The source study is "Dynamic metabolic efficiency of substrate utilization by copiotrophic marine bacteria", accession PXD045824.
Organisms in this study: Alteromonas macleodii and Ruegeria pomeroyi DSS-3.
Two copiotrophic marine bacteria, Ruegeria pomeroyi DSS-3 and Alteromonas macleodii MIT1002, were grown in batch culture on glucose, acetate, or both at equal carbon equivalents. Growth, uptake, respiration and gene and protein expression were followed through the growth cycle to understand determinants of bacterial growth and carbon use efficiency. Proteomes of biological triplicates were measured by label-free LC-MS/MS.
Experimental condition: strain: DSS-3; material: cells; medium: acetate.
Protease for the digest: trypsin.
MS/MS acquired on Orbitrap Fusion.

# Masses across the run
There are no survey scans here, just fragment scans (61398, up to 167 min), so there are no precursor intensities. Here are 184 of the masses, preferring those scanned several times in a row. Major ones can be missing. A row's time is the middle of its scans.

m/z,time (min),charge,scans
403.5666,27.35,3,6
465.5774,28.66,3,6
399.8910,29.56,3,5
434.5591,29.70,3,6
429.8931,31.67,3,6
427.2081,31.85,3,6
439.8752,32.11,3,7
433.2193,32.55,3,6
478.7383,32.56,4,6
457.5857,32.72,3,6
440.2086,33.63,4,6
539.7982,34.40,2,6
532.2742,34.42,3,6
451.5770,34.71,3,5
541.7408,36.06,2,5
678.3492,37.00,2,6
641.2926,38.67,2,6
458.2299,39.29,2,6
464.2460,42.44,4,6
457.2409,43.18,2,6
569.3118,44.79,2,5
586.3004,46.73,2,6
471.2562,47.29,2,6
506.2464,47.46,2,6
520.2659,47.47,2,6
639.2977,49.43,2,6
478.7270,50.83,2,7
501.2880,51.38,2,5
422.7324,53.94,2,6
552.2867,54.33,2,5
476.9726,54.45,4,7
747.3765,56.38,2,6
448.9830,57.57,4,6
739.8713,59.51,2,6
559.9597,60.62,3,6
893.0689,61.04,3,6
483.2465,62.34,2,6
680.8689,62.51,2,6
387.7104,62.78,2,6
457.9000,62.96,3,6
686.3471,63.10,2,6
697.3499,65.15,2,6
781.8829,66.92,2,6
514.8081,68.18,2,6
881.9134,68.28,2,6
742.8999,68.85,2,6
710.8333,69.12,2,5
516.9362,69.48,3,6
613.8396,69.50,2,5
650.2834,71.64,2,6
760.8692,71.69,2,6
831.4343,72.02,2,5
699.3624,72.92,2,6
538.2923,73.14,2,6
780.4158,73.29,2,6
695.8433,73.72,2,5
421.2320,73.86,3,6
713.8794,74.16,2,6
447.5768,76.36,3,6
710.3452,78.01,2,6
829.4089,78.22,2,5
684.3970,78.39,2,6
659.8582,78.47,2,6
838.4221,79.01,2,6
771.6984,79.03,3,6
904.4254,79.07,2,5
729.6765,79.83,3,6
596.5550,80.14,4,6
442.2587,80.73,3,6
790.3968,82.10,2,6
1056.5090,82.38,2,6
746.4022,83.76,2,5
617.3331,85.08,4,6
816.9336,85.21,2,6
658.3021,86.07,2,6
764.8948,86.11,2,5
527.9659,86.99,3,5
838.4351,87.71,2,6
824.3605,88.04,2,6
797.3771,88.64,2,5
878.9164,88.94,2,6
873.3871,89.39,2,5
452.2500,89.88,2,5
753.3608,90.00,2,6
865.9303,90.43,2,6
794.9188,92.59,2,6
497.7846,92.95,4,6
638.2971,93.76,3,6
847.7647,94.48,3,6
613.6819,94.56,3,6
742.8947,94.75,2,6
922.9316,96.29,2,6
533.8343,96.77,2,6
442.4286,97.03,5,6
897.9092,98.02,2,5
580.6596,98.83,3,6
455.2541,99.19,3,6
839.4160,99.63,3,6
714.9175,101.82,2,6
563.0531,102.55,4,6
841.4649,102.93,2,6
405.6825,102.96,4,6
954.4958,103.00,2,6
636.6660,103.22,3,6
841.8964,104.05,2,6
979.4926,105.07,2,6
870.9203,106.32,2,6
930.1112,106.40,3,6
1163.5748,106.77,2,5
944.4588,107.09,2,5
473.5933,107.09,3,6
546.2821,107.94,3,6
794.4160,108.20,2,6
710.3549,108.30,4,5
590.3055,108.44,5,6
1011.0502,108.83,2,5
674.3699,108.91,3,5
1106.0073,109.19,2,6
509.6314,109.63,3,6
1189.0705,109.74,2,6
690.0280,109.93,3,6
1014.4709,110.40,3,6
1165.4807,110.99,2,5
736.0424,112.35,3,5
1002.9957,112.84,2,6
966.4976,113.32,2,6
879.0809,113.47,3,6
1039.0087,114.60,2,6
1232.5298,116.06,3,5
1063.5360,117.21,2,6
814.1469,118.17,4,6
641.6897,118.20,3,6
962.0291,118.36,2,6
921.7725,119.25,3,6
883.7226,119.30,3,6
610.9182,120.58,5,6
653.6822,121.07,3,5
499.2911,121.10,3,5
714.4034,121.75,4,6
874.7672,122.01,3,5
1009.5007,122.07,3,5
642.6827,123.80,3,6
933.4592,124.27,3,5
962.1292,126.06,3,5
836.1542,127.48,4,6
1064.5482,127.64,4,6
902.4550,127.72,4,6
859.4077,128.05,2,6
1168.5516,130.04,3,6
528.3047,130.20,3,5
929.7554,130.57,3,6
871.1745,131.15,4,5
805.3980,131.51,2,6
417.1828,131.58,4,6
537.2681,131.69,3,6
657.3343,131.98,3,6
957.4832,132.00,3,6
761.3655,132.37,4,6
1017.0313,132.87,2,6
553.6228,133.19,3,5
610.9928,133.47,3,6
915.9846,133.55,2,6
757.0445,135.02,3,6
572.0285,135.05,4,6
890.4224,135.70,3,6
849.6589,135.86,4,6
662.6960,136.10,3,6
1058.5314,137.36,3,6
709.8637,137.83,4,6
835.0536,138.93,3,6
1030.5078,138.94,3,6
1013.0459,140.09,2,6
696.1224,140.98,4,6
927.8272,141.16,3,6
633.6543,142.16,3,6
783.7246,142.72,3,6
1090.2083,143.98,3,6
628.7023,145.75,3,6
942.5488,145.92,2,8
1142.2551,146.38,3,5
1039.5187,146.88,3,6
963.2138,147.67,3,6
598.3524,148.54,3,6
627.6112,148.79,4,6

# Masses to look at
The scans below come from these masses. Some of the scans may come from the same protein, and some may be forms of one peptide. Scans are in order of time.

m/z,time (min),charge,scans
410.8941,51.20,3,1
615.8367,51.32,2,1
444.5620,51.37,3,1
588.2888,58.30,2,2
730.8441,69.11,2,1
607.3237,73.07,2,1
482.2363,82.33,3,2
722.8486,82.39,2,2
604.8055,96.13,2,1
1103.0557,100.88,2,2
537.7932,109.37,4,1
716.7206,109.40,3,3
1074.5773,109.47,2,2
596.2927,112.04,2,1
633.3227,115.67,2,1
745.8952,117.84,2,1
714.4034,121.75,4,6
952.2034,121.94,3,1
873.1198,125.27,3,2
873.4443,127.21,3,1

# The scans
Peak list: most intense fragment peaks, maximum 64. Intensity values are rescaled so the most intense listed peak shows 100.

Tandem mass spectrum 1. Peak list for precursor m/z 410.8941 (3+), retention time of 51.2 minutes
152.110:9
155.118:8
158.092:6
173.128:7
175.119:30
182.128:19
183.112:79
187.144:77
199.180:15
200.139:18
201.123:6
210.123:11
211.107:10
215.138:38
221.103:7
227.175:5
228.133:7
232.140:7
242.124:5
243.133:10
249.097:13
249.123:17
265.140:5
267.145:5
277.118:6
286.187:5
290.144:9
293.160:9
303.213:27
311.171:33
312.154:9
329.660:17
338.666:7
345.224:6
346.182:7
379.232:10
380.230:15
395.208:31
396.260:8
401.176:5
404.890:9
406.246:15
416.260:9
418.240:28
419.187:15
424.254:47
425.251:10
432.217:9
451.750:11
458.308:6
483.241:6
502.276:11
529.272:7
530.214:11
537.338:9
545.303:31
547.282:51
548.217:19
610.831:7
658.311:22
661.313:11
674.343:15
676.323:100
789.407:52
Peptide call: QVTLIEEDRK
Reliability: almost certain, 99%
Ion assignments:
y2++ 152.110
int(VT-CO) 173.128
int(VT-H2O) 183.112
int(TL-CO) 187.144
int(LI-CO) 199.180
a2 200.139
int(VT) 201.123
b2-H2O 210.123
b2-NH3 211.107
int(TL) 215.138
int(LI) 227.175
b2 228.133
int(IE) 243.133
y4-H2O++ 265.140
y2-NH3 286.187
y2 303.213
b3-H2O 311.171
b3-NH3 312.154
y5-H2O++ 329.660
y5++ 338.666
y6++ 395.208
int(EDR) 401.176
parent-H2O+++ 404.890
y3 418.240
b4-H2O 424.254
y7++ 451.750
y8++ 502.276
y4-H2O 529.272
b5-H2O 537.338
y4 547.282
y5-H2O 658.311
y5 676.323
y6 789.407

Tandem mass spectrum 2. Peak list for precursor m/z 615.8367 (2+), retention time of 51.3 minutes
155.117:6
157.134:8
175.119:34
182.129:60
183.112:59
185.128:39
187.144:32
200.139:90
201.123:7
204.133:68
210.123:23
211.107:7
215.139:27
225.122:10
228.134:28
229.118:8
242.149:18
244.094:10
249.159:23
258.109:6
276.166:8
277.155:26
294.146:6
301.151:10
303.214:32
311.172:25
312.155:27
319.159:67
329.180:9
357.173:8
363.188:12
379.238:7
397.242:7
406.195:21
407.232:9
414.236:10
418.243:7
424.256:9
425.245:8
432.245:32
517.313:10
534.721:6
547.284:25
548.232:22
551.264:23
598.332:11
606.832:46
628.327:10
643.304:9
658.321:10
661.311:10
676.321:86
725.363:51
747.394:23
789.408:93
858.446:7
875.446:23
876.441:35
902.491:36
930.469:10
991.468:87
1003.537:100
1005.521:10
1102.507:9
Same neutral mass as scan 1, in a different charge state and at about the same time. Shared peaks include that scan's b2, y2, y3, y4, y5 and y6.
Peptide call: QVTLIEEDRK
Reliability: almost certain, 99%
Ion assignments:
a2 200.139
b2-H2O 210.123
b2-NH3 211.107
b2 228.134
y2 303.214
b3-H2O 311.172
b3-NH3 312.155
b3 329.180
y3 418.243
b4-H2O 424.256
b4-NH3 425.245
y4 547.284
parent-H2O++ 606.832
y5-H2O 658.321
y5 676.321
y6 789.408
y7 902.491
y8 1003.537
Likely interfering peptide: IQDETEQLTR (2+), giving y1 175.119, b2 242.149, y2 276.166, b3 357.173, y6 747.394, y7 876.441, y8 991.468

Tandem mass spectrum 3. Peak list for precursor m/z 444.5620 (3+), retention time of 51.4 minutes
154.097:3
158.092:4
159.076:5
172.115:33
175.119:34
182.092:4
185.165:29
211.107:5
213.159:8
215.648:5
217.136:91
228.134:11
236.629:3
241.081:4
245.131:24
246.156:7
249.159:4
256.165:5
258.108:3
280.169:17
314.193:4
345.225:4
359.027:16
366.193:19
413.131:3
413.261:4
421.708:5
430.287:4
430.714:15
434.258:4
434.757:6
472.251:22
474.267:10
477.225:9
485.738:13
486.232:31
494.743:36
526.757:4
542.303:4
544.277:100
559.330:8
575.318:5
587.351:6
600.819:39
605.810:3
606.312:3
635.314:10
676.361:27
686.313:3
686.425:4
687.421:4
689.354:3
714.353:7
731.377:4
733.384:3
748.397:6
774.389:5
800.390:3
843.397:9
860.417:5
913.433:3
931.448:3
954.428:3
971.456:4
Peptide call: MLVQEGDEVRR
Reliability: almost certain, 99%
Ion assignments:
y1-NH3 158.092
y1 175.119
int(LV-CO) 185.165
int(LV) 213.159
y3++ 215.648
a2 217.136
int(VQ) 228.134
b2 245.131
int(QE) 258.108
y4++ 280.169
y2-NH3 314.193
y6++ 366.193
y3-NH3 413.261
y7-H2O++ 421.708
y3 430.287
y7++ 430.714
y8-H2O++ 485.738
y8-NH3++ 486.232
y8++ 494.743
y4-NH3 542.303
y9++ 544.277
y4 559.330
y10++ 600.819
y6-NH3 714.353
y6 731.377
y7-NH3 843.397
y7 860.417
y8-NH3 971.456

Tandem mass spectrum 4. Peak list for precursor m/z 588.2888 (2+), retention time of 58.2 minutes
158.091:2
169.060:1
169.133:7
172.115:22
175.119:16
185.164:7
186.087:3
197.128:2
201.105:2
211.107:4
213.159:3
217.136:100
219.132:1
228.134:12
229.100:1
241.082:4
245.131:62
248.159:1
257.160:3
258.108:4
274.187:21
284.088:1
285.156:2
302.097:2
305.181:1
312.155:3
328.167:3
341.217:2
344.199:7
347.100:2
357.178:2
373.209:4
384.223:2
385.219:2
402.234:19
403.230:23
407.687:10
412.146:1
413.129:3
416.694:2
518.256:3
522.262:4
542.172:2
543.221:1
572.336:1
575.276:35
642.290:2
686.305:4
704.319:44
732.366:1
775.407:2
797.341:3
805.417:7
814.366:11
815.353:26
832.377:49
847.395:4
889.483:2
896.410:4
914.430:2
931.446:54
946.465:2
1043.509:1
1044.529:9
Compared with scan 3, the neutral mass is about 156.10 Da lighter. Recurring here: scan 3's b2 and y1. Moved by the same mass, divided by the ion's charge: that scan's y3 to 274.187 (y2 here), y4 to 403.230 (y3 here), y6 to 575.276 (y5 here), y7 to 704.319 (y6 here), y8++ to 416.694 (y7++ here).
Peptide call: MLVQEGDEVR
Reliability: almost certain, 99%
Ion assignments:
y1-NH3 158.091
y1 175.119
int(LV-CO) 185.164
int(LV) 213.159
a2 217.136
int(VQ) 228.134
b2 245.131
y2-NH3 257.160
int(QE) 258.108
y2 274.187
int(EGD-H2O) 284.088
int(EGD) 302.097
int(LVQ) 341.217
b3 344.199
int(VQE) 357.178
y3-H2O 385.219
y3 403.230
y7-H2O++ 407.687
y7++ 416.694
y4 518.256
y5 575.276
y6-H2O 686.305
y6 704.319
y7-H2O 814.366
y7-NH3 815.353
y7 832.377
y8 931.446
y9 1044.529

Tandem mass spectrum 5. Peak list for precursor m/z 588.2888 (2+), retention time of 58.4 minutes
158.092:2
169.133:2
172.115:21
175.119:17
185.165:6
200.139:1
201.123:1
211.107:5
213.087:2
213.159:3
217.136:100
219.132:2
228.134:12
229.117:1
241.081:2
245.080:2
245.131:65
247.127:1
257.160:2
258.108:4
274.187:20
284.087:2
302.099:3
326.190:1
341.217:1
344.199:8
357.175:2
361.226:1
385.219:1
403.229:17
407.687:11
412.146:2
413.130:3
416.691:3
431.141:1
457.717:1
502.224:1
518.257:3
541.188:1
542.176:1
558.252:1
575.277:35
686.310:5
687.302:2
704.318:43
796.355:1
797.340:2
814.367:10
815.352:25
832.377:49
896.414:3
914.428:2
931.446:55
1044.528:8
Same precursor as scan 4 and at about the same time. Recurring here: that scan's y3, y4, y5, y6, y7, y7++, y8 and y9.
Peptide call: MLVQEGDEVR
Reliability: almost certain, 99%
Ion assignments:
y1-NH3 158.092
y1 175.119
int(LV-CO) 185.165
int(VQ-CO) 200.139
int(EV-CO) 201.123
int(EV-H2O) 211.107
int(LV) 213.159
a2 217.136
int(VQ) 228.134
int(EV) 229.117
b2 245.131
y2-NH3 257.160
int(QE) 258.108
y2 274.187
int(EGD-H2O) 284.087
int(EGD) 302.099
b3-H2O 326.190
int(LVQ) 341.217
b3 344.199
int(VQE) 357.175
y3-H2O 385.219
y3 403.229
y7-H2O++ 407.687
y7++ 416.691
int(EGDE) 431.141
y8-NH3++ 457.717
y4 518.257
y5-NH3 558.252
y5 575.277
y6-H2O 686.310
y6 704.318
y7-H2O 814.367
y7-NH3 815.352
y7 832.377
y8-NH3 914.428
y8 931.446
y9 1044.528

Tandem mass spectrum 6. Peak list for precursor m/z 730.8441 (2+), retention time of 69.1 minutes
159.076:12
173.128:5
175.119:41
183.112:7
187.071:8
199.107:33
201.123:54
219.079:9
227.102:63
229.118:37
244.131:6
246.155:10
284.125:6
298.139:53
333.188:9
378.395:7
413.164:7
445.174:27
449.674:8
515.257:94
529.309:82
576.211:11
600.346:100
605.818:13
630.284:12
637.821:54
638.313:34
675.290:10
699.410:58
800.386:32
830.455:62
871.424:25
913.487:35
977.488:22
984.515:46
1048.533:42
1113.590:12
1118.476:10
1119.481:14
Peptide call: DAPEAM[+15.9949]MVAPVTGR
Reliability: almost certain, 98%
Ion assignments:
a2 159.076
int(VT-CO) 173.128
y1 175.119
int(VT-H2O) 183.112
b2 187.071
int(PE-CO) 199.107
int(VT) 201.123
int(AM[+15.9949]) 219.079
int(PE) 227.102
b3 284.125
int(APE) 298.139
y3 333.188
b4 413.164
int(PEAM[+15.9949]) 445.174
y5 529.309
int(PEAM[+15.9949]M) 576.211
y6 600.346
y12-CH4SO++ 605.818
y12++ 637.821
y7 699.410
y8 830.455
y9-CH4SO 913.487
y9 977.488
y10 1048.533
Likely interfering peptide: EVLSC[+57.0215]AGIDPNER (2+), giving b2 229.118, y4 515.257, y5 630.284, y7 800.386, y8 871.424

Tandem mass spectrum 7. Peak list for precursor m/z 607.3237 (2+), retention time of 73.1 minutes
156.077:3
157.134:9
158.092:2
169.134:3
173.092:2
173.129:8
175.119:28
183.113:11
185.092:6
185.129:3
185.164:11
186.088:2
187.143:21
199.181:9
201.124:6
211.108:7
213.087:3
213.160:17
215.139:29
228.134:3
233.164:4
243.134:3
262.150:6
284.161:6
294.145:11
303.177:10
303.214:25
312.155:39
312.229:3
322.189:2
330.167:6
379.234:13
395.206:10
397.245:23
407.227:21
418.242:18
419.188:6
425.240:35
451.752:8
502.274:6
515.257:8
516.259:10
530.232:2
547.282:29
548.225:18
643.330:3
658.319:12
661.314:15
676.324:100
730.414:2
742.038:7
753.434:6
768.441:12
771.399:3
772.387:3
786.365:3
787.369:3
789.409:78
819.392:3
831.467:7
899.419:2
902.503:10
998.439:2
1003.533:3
Compared with scan 2, the neutral mass is about 17.03 Da lighter. The peaks in common include scan 2's y2, y3, y4, y5, y6, y7 and y8. Moved by the same mass: scan 2's b2 to 211.108, b3 to 312.155.
Peptide call: [-17.0265]-QVTLIEEDRK
Reliability: almost certain, 99%
Ion assignments:
int(VT-CO) 173.129
a2 183.113
int(TL-CO) 187.143
int(VT) 201.124
b2 211.108
int(TL) 215.139
int(IE) 243.134
a3 284.161
b3-H2O 294.145
y2 303.214
b3 312.155
y6++ 395.206
a4 397.245
b4-H2O 407.227
y3 418.242
b4 425.240
y7++ 451.752
y8++ 502.274
y4 547.282
y5-H2O 658.319
y5 676.324
y6-H2O 771.399
y6-NH3 772.387
y6 789.409
y7 902.503
y8 1003.533

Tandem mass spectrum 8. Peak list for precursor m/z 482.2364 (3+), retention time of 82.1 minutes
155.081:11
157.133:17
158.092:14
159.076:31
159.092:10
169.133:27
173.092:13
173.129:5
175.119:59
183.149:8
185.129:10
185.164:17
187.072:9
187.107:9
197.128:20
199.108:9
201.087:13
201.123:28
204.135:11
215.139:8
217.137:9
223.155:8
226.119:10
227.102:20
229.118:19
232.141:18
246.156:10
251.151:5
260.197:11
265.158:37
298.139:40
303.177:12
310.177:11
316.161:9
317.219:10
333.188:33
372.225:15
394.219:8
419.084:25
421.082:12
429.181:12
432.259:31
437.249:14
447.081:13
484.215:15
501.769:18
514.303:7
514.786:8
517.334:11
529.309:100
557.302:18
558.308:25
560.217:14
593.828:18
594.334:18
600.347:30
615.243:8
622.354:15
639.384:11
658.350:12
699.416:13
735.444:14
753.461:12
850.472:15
Compared with scan 6, this peptide measures about 15.99 Da lighter. Shared peaks include scan 6's b2, y1, y3, y5, y6 and y7.
Peptide call: DAPEAMMVAPVTGR
Reliability: almost certain, 99%
Ion assignments:
y1-NH3 158.092
a2 159.076
y1 175.119
b2 187.072
y2 232.141
y5++ 265.158
int(APE) 298.139
y3-NH3 316.161
y3 333.188
int(PEAM) 429.181
y4 432.259
y5 529.309
int(PEAMM) 560.217
y6 600.347
b6 615.243
y7 699.416

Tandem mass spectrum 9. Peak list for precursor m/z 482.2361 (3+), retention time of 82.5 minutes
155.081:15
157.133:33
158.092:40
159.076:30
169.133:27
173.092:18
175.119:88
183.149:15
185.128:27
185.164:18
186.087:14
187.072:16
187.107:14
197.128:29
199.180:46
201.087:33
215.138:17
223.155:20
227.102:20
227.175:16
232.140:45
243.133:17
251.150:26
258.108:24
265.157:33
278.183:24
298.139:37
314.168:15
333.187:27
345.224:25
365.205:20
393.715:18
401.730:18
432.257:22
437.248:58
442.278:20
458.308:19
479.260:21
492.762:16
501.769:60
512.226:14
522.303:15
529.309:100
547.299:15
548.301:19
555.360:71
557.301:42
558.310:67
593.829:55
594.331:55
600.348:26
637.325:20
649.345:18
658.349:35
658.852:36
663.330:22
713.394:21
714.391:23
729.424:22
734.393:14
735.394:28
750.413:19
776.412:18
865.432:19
The same precursor as scan 8 and at about the same time. The peaks in common include scan 8's b2, y1, y2, y3, y4, y5, y5++ and y6.
Peptide call: DAPEAMMVAPVTGR
Reliability: almost certain, 99%
Ion assignments:
y1-NH3 158.092
a2 159.076
y1 175.119
b2 187.072
y2 232.140
y5++ 265.157
int(APE) 298.139
y3 333.187
y4 432.257
y5 529.309
y6 600.348

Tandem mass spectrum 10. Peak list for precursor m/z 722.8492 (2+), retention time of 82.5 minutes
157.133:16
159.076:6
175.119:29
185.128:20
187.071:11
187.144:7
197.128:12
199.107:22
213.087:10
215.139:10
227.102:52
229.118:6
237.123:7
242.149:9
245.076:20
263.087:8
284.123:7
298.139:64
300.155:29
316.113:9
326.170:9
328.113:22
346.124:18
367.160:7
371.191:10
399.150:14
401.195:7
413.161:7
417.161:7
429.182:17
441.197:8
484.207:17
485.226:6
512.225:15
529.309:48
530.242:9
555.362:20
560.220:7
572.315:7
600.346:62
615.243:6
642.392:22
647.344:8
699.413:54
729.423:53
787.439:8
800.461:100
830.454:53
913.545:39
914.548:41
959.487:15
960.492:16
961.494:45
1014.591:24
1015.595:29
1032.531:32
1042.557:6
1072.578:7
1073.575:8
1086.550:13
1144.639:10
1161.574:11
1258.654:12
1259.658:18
Same neutral mass as scan 9, in a different charge state and at about the same time. Shared peaks include that scan's b2, y1, y5 and y6.
Peptide call: DAPEAMMVAPVTGR
Reliability: almost certain, 99%
Ion assignments:
a2 159.076
y1 175.119
b2 187.071
b3 284.123
int(APE) 298.139
int(PEAM) 429.182
b5 484.207
y5 529.309
int(PEAMM) 560.220
y6 600.346
b6 615.243
y7 699.413
y8 830.454
y9 961.494
y10 1032.531
y11 1161.574
Likely interfering peptide: LADETIASSPLAVR (2+), giving b2 185.128, b3 300.155, b5 530.242, y5 555.362, y6 642.392, y7 729.423, y8 800.461, y9 913.545, y10 1014.591, y12 1258.654

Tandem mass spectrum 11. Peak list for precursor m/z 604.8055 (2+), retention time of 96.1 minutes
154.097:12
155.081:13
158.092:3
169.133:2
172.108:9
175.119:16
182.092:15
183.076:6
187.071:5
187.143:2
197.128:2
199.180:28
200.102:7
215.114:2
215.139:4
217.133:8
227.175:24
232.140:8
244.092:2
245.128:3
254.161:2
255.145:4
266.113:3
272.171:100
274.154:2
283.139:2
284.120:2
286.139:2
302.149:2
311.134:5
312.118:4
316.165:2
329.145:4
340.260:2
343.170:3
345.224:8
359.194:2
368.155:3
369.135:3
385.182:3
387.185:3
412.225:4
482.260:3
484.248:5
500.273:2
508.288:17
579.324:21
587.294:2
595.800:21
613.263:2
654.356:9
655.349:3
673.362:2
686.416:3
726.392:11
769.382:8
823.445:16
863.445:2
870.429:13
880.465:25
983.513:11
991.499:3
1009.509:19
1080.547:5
Peptide call: QAEGPFAYLGR
Reliability: almost certain, 99%
Ion assignments:
int(GP) 155.081
y1-NH3 158.092
a2 172.108
y1 175.119
b2-H2O 182.092
b2-NH3 183.076
int(EG) 187.071
b2 200.102
y2-NH3 215.114
int(PF-CO) 217.133
y2 232.140
int(PF) 245.128
int(GPF) 302.149
b3-H2O 311.134
b3-NH3 312.118
int(PFA) 316.165
b3 329.145
y3 345.224
b4-H2O 368.155
y7++ 412.225
y4 508.288
y5 579.324
parent-H2O++ 595.800
b6-NH3 613.263
y6 726.392
y7 823.445
y8-NH3 863.445
y8 880.465
y9-H2O 991.499
y9 1009.509
y10 1080.547
Likely interfering peptide: LLLTDGLPDPR (2+), giving b2 227.175, y2 272.171, b3 340.260, y4 484.248, y6 654.356, y7 769.382, y8 870.429, y9 983.513

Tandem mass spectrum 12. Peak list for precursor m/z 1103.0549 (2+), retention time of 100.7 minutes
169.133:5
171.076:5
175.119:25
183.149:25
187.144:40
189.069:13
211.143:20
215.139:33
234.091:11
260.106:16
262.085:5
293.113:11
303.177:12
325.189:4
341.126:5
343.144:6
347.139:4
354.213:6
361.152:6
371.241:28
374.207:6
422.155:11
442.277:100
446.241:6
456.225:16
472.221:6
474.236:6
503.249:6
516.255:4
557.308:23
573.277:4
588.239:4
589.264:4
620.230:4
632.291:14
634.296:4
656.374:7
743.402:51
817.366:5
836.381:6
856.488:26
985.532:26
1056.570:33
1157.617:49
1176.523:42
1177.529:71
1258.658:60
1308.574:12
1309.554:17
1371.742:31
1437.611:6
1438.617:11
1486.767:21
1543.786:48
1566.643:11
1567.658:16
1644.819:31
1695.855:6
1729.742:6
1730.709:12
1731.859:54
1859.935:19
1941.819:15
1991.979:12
Peptide call: TIMGASTGDLTTAEISVDAPVR
Reliability: almost certain, 99%
Ion assignments:
y1 175.119
a2 187.144
int(MG) 189.069
b2 215.139
int(MGA) 260.106
int(MGAS) 347.139
y3-NH3 354.213
y3 371.241
y4 442.277
a5 446.241
b5-H2O 456.225
b5 474.236
y5 557.308
y6 656.374
y7 743.402
y8 856.488
y9 985.532
y10 1056.570
y11 1157.617
y12 1258.658
y13 1371.742
y14 1486.767
y15 1543.786
y17 1731.859
y19 1859.935

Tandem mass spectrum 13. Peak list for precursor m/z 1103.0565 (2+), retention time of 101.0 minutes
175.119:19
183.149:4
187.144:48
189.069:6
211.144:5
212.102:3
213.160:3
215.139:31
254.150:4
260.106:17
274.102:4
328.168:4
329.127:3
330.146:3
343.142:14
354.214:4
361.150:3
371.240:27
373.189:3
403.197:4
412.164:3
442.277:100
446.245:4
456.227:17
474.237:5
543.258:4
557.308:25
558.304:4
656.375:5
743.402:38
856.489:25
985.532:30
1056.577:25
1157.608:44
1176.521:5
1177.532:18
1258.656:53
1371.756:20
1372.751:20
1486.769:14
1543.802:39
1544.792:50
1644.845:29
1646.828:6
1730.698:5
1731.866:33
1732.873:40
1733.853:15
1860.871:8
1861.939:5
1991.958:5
Same precursor as scan 12 and at about the same time. Recurring here: that scan's y9, y10, y11, y12, y13, y14, y15 and y17.
Peptide call: TIMGASTGDLTTAEISVDAPVR
Reliability: almost certain, 99%
Ion assignments:
y1 175.119
a2 187.144
int(MG) 189.069
b2 215.139
int(MGA) 260.106
int(TGD) 274.102
b3-H2O 328.168
y3-NH3 354.214
y3 371.240
int(IMGA) 373.189
b4 403.197
y4 442.277
a5 446.245
b5-H2O 456.227
b5 474.237
b6-H2O 543.258
y5 557.308
y6 656.375
y7 743.402
y8 856.489
y9 985.532
y10 1056.577
y11 1157.608
y12 1258.656
y13 1371.756
y13 isotope 1372.751
y14 1486.769
y15 1543.802
y16 1644.845
y17 1731.866
y17 isotope 1732.873

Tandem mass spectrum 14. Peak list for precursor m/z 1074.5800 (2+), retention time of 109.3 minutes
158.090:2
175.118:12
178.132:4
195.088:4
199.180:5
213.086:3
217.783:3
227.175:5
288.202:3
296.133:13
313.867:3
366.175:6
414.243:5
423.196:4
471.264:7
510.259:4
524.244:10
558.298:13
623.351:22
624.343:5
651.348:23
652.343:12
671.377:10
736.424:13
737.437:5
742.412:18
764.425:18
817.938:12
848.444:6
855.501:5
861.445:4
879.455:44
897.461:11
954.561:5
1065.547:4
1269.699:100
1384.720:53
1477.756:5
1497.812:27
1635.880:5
Peptide call: LLETGHLDPSMVIALSGPAAR
Reliability: almost certain, 99%
Ion assignments:
y1-NH3 158.090
y1 175.118
int(GH) 195.088
a2 199.180
int(DP) 213.086
b2 227.175
int(TGH) 296.133
int(HLD) 366.175
y4 414.243
int(GHLD) 423.196
y5 471.264
y6 558.298
a6 623.351
b6 651.348
y7 671.377
y8 742.412
b7 764.425
y16++ 817.938
y9 855.501
b8-H2O 861.445
b8 879.455
y10 954.561
y13 1269.699
y14 1384.720
b14 1477.756
y15 1497.812

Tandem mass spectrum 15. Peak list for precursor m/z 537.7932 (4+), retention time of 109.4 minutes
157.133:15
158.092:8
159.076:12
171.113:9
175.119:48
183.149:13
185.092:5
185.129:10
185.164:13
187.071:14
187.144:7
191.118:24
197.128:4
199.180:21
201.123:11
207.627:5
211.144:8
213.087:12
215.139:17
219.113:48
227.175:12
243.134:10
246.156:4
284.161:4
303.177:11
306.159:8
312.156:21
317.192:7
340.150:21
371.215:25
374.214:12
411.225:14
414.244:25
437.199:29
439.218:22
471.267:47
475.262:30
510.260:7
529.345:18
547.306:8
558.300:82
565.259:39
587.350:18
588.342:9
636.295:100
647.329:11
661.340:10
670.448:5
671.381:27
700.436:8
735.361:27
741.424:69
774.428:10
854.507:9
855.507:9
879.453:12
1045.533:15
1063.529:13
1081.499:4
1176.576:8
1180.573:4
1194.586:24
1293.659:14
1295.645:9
Same neutral mass as scan 14, in a different charge state and at about the same time. Shared peaks include that scan's b2, b8, y1, y4, y5, y6, y7 and y9.
Peptide call: LLETGHLDPSMVIALSGPAAR
Reliability: almost certain, 99%
Ion assignments:
y1-NH3 158.092
y1 175.119
a2 199.180
y4++ 207.627
b2 227.175
y2 246.156
y3 317.192
y4 414.244
y5 471.267
y6 558.300
b12++ 647.329
y7 671.381
y9 855.507
b8 879.453
b10-H2O 1045.533
b10 1063.529
b11-H2O 1176.576
b11 1194.586
b12 1293.659
Likely interfering peptide: LTDMSVEDMITAAGR (3+), giving b2 215.139, y3 303.177, y4 374.214, y5 475.262, y6 588.342

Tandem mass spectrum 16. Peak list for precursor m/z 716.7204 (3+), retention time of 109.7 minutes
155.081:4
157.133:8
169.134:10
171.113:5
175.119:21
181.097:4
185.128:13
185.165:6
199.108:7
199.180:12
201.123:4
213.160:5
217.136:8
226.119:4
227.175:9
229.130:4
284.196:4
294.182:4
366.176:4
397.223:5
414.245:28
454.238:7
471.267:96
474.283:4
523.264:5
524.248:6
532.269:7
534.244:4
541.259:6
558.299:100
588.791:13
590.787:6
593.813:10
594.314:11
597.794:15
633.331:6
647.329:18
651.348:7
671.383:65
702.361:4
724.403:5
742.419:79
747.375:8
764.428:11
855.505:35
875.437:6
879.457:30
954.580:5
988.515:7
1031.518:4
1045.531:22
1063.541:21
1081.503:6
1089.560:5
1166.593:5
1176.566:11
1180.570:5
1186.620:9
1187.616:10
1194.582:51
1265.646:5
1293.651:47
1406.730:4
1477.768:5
Same neutral mass as scan 15, at another charge and at about the same time. The peaks in common include that scan's b12, b12++, y1, y4, y5, y6, y7 and y9.
Peptide call: LLETGHLDPSMVIALSGPAAR
Reliability: almost certain, 99%
Ion assignments:
int(GP) 155.081
int(IA-CO) 157.133
y1 175.119
int(IA) 185.128
int(VI-CO) 185.165
a2 199.180
int(LS) 201.123
int(VI) 213.160
int(GPA) 226.119
b2 227.175
y2-NH3 229.130
int(VIA) 284.196
int(HLD) 366.176
y4-NH3 397.223
y4 414.245
y5-NH3 454.238
y5 471.267
b10-H2O++ 523.264
b10++ 532.269
y6 558.299
b11-H2O++ 588.791
b11++ 597.794
b6-H2O 633.331
b12++ 647.329
b6 651.348
y7 671.383
y8-H2O 724.403
y8 742.419
b7 764.428
y9 855.505
b8 879.457
y10 954.580
b10-H2O 1045.531
b10 1063.541
a11 1166.593
b11-H2O 1176.566
b11 1194.582
b12 1293.651
b13 1406.730
b14 1477.768

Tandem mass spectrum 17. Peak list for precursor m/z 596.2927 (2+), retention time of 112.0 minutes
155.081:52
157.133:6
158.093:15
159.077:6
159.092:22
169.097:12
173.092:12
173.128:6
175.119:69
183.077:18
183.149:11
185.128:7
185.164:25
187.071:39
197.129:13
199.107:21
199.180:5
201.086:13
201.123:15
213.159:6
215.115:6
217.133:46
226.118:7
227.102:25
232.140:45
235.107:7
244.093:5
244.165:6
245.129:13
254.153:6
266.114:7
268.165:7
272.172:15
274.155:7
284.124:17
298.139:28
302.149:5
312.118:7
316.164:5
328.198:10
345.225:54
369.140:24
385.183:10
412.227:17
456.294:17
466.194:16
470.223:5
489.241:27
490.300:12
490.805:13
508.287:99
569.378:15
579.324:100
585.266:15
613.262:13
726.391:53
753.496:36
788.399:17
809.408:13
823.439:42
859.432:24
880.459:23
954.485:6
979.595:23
Relative to scan 11, this peptide measures about 17.03 Da lighter. The peaks in common include that scan's y2, y3, y4, y5, y6, y7, y7++ and y8. Shifted by that mass: scan 11's b2 to 183.077, b3 to 312.118.
Peptide call: [-17.0265]-QAEGPFAYLGR
Reliability: almost certain, 99%
Ion assignments:
a2 155.081
y1-NH3 158.093
int(EG-CO) 159.077
int(AE-CO) 173.092
y1 175.119
b2 183.077
int(EG) 187.071
int(AE) 201.086
y2-NH3 215.115
int(PF-CO) 217.133
y2 232.140
int(AY) 235.107
int(PF) 245.129
a3 284.124
int(GPF) 302.149
b3 312.118
int(PFA) 316.164
y3-NH3 328.198
y3 345.225
b4 369.140
y7++ 412.227
b5 466.194
y4 508.287
y5 579.324
a6 585.266
b6 613.262
y6 726.391
y7 823.439
y8 880.459

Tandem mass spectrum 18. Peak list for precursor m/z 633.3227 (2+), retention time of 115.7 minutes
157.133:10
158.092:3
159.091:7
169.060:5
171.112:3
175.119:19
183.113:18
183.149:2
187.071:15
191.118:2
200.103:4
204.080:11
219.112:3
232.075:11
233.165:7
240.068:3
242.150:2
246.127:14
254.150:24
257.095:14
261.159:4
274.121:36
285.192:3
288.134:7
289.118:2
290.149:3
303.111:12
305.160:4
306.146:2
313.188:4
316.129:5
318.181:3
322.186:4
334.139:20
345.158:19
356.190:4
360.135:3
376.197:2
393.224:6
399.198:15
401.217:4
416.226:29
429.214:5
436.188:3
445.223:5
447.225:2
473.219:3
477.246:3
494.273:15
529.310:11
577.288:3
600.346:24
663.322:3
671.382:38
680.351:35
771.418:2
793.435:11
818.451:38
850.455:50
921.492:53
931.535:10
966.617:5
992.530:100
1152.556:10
Peptide call: LC[+57.0215]AAGLWTAFR
Reliability: highly likely, 90%
Ion assignments:
y1-NH3 158.092
imm(W) 159.091
int(GL) 171.112
y1 175.119
int(AF-CO) 191.118
int(AAG) 200.103
int(C[+57.0215]A-CO) 204.080
int(AF) 219.112
int(C[+57.0215]A) 232.075
int(AGL) 242.150
a2 246.127
b2 274.121
int(WT) 288.134
int(C[+57.0215]AA) 303.111
y2-NH3 305.160
int(AAGL) 313.188
y2 322.186
b3 345.158
int(C[+57.0215]AAG) 360.135
y3-NH3 376.197
y3 393.224
int(LWT) 401.217
a5 445.223
b5 473.219
y4-NH3 477.246
y4 494.273
y5-NH3 663.322
y5 680.351
y6 793.435
y7 850.455
y8 921.492
y9 992.530
y10 1152.556
Likely interfering peptide: EGFLFAALPGSR (2+), giving b2 187.071, b3 334.139, y4 416.226, b4 447.225, y5 529.310, y6 600.346, y7 671.382, y8 818.451, y9 931.535

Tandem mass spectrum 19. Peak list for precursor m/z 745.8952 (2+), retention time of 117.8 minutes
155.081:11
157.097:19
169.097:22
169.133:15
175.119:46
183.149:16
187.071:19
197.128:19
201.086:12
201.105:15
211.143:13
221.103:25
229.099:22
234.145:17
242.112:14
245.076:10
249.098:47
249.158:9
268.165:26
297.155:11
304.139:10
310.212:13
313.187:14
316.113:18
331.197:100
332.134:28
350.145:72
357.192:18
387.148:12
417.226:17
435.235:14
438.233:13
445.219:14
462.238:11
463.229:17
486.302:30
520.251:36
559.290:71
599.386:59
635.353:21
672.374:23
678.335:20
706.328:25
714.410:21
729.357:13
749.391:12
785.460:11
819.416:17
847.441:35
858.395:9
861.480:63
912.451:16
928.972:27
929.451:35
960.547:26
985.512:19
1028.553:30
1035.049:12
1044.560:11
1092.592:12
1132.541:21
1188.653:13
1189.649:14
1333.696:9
Peptide call: [-17.0265]-QHTLGWILPMPSK
Reliability: almost certain, 99%
Ion assignments:
a2 221.103
y2 234.145
b2 249.098
y3-H2O 313.187
y3 331.197
b3-H2O 332.134
b3 350.145
int(LGW) 357.192
a4 435.235
b4-H2O 445.219
y4 462.238
b4 463.229
b5 520.251
y5 559.290
y6 672.374
a6 678.335
b6 706.328
y7 785.460
b7 819.416
y9 1028.553
Likely interfering peptide: GVSGPMVFDLPLTR (2+), giving b2 157.097, y1 175.119, y4 486.302, y5 599.386, y6 714.410, y7 861.480, y8 960.547

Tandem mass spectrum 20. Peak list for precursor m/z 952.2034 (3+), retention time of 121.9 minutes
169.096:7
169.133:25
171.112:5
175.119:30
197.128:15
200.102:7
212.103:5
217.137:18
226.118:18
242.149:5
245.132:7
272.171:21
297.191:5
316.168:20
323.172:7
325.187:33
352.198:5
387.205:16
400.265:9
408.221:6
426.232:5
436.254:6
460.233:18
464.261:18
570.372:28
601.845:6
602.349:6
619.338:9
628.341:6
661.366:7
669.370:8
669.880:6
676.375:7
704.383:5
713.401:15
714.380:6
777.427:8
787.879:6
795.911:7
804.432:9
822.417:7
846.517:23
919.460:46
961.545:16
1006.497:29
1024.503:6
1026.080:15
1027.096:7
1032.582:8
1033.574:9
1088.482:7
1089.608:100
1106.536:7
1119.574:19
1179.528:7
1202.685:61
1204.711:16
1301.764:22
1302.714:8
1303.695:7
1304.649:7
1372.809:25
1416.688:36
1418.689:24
Peptide call: GAPVQTIHPGPAIGSVAVLGADYLGLKPR
Reliability: almost certain, 98%
Ion assignments:
int(AP) 169.096
int(PV-CO) 169.133
int(IG) 171.112
y1 175.119
int(PV) 197.128
b3 226.118
int(AIG) 242.149
y2 272.171
a4 297.191
int(PGPA) 323.172
b4 325.187
int(TIH) 352.198
y3 400.265
int(PVQT) 426.232
int(PGPAI) 436.254
y5 570.372
y11++ 601.845
y11++ isotope 602.349
int(PVQTIH) 676.375
b17++ 777.427
b8 804.432
y7 846.517
y8 961.545
y21++ 1026.080
y9 1032.582
y10 1089.608
y11 1202.685
y12 1301.764
y13 1372.809
Likely interfering peptide: DARPDEGFAQIDGDTFLSPGSVDAAFR (3+), giving y4 464.261, y9 919.460, y10 1006.497, y11 1119.574

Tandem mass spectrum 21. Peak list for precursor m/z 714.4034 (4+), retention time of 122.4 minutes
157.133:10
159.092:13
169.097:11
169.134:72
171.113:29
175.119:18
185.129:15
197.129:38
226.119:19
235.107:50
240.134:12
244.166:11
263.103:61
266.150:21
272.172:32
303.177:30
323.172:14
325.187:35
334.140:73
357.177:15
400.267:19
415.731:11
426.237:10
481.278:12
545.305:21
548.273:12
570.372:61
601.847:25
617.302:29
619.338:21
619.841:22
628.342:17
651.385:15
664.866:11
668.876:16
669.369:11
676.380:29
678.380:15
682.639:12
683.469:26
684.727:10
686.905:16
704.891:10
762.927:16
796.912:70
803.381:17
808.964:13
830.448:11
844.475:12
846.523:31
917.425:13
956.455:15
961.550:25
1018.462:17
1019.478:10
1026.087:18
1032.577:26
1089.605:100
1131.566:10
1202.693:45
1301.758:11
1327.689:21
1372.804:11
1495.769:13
The same neutral mass as scan 20, at another charge and at about the same time. Shared peaks include that scan's y8, y9, y10, y11, y11++, y12, y13 and y21++.
Peptide call: GAPVQTIHPGPAIGSVAVLGADYLGLKPR
Reliability: almost certain, 99%
Ion assignments:
y1 175.119
b3 226.119
y2 272.172
int(PGPA) 323.172
b4 325.187
int(LGAD) 357.177
y3 400.267
int(PVQT) 426.237
y8++ 481.278
y10++ 545.305
y5 570.372
y11++ 601.847
y12++ 651.385
int(PVQTIH) 676.380
y13-NH3++ 678.380
y13++ 686.905
y7 846.523
y8 961.550
y21++ 1026.087
y9 1032.577
y10 1089.605
y11 1202.693
y12 1301.758
y13 1372.804
Likely interfering peptide: DFAITPPAPVLTNWAQDAGR (3+), giving b2 263.103, y3 303.177, b3 334.140, b5 548.273, y6 617.302, y7 803.381, y8 917.425, y14 1495.769

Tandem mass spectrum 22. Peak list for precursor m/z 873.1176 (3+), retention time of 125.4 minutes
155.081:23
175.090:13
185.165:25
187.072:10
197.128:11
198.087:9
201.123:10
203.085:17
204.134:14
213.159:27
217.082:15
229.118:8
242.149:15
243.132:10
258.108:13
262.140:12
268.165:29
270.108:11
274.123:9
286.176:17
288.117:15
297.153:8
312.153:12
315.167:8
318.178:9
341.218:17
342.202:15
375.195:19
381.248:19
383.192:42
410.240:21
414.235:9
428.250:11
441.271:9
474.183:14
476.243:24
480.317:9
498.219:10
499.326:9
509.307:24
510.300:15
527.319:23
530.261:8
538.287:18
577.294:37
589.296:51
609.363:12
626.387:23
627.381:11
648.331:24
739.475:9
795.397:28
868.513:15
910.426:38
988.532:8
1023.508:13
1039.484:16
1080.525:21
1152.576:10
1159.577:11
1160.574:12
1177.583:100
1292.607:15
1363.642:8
Peptide call: VLQSVVIEVTDAADPGLDFATTGNGK
Reliability: almost certain, 99%
Ion assignments:
int(PG) 155.081
a2 185.165
int(DA) 187.072
int(VT) 201.123
y2 204.134
b2 213.159
int(TD) 217.082
int(EV) 229.118
int(LQ) 242.149
int(IE) 243.132
int(DAA) 258.108
int(PGL) 268.165
int(DPG) 270.108
int(SVV) 286.176
int(TDA) 288.117
int(QSV-H2O) 297.153
int(QSV) 315.167
y3 318.178
b3 341.218
int(VIE) 342.202
y4 375.195
int(DPGL) 383.192
b4-H2O 410.240
int(QSVV) 414.235
b4 428.250
int(VVIE) 441.271
y5 476.243
a5 499.326
b5-H2O 509.307
b5 527.319
int(PGLDF) 530.261
y6 577.294
y12++ 589.296
b6-NH3 609.363
b6 626.387
y7 648.331
b7 739.475
y8 795.397
b8 868.513
y9 910.426
y10 1023.508
y11 1080.525
y12-H2O 1159.577
y12-H2O isotope 1160.574
y12 1177.583
y13 1292.607
y14 1363.642
Likely interfering peptide: AMAEQLAGRPVDLLIC[+57.0215]NAGVYLDK (3+), giving b2 203.085, y2 262.140, b3 274.123, y4 538.287, y9 1039.484, y10 1152.576

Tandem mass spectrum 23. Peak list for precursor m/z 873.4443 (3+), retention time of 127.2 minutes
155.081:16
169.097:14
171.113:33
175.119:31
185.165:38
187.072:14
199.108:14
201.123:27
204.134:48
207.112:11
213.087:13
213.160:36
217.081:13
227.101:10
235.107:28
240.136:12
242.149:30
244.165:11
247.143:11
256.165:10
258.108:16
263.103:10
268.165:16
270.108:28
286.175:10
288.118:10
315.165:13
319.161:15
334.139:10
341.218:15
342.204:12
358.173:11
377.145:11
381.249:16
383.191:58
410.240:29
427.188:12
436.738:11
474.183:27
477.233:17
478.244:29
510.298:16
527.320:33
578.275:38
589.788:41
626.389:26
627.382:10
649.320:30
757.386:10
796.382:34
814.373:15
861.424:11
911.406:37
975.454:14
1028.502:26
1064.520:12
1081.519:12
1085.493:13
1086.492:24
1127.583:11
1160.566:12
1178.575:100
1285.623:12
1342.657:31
Against scan 22, this peptide measures about 0.98 Da heavier. Recurring here: that scan's b2, b3, b5, b6 and y2. Shifted by that mass: scan 22's y3 to 319.161, y5 to 477.233, y6 to 578.275, y7 to 649.320, y8 to 796.382.
Peptide call: VLQSVVIEVTDAADPGLDFATTGN[+0.9840]GK
Reliability: almost certain, 99%
Ion assignments:
int(PG) 155.081
int(GL) 171.113
a2 185.165
int(DA) 187.072
int(VT) 201.123
y2 204.134
int(DP) 213.087
b2 213.160
int(TD) 217.081
int(DF-CO) 235.107
int(LQ) 242.149
int(DAA) 258.108
int(DF) 263.103
int(PGL) 268.165
int(DPG) 270.108
int(SVV) 286.175
int(TDA) 288.118
int(QSV) 315.165
y3 319.161
int(DFA) 334.139
b3 341.218
int(VIE) 342.204
y4-H2O 358.173
int(DPGL) 383.191
b4-H2O 410.240
y5 477.233
b5-NH3 510.298
b5 527.320
y6 578.275
y12++ 589.788
b6 626.389
y7 649.320
y8 796.382
y9 911.406
y11 1081.519
y12-H2O 1160.566
y12 1178.575

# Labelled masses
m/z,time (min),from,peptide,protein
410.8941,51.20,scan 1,QVTLIEEDRK,nqrA
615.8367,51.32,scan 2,QVTLIEEDRK,nqrA
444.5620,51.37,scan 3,MLVQEGDEVRR,nqrA
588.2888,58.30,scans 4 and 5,MLVQEGDEVR,nqrA
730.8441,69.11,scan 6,DAPEAM[+15.9949]MVAPVTGR,nqrA
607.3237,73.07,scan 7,[-17.0265]-QVTLIEEDRK,nqrA
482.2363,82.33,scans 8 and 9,DAPEAMMVAPVTGR,nqrA
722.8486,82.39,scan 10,DAPEAMMVAPVTGR,nqrA
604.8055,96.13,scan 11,QAEGPFAYLGR,nqrA
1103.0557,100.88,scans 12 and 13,TIMGASTGDLTTAEISVDAPVR,nqrA
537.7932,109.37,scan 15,LLETGHLDPSMVIALSGPAAR,nqrA
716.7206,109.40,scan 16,LLETGHLDPSMVIALSGPAAR,nqrA
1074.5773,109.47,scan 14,LLETGHLDPSMVIALSGPAAR,nqrA
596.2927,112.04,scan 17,[-17.0265]-QAEGPFAYLGR,nqrA
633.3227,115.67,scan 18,LC[+57.0215]AAGLWTAFR,nqrA
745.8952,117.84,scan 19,[-17.0265]-QHTLGWILPMPSK,nqrA
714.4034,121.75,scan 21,GAPVQTIHPGPAIGSVAVLGADYLGLKPR,nqrA
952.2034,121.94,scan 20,GAPVQTIHPGPAIGSVAVLGADYLGLKPR,nqrA
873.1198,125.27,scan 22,VLQSVVIEVTDAADPGLDFATTGNGK,nqrA
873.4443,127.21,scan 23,VLQSVVIEVTDAADPGLDFATTGN[+0.9840]GK,nqrA

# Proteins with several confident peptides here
- Scans 1, 2, 3, 4, 5, 6, 7, 8, 9, 10, 11, 12, 13, 14, 15, 16, 17, 18, 19, 20, 21, 22 and 23: 11 peptides of Na(+)-translocating NADH-quinone reductase subunit A (nqrA, Q5LLJ1). These scans cover residues 16-55, 64-77, 88-113, 122-132, 251-271, 278-299, 310-320 and 324-346 of its 447 residues.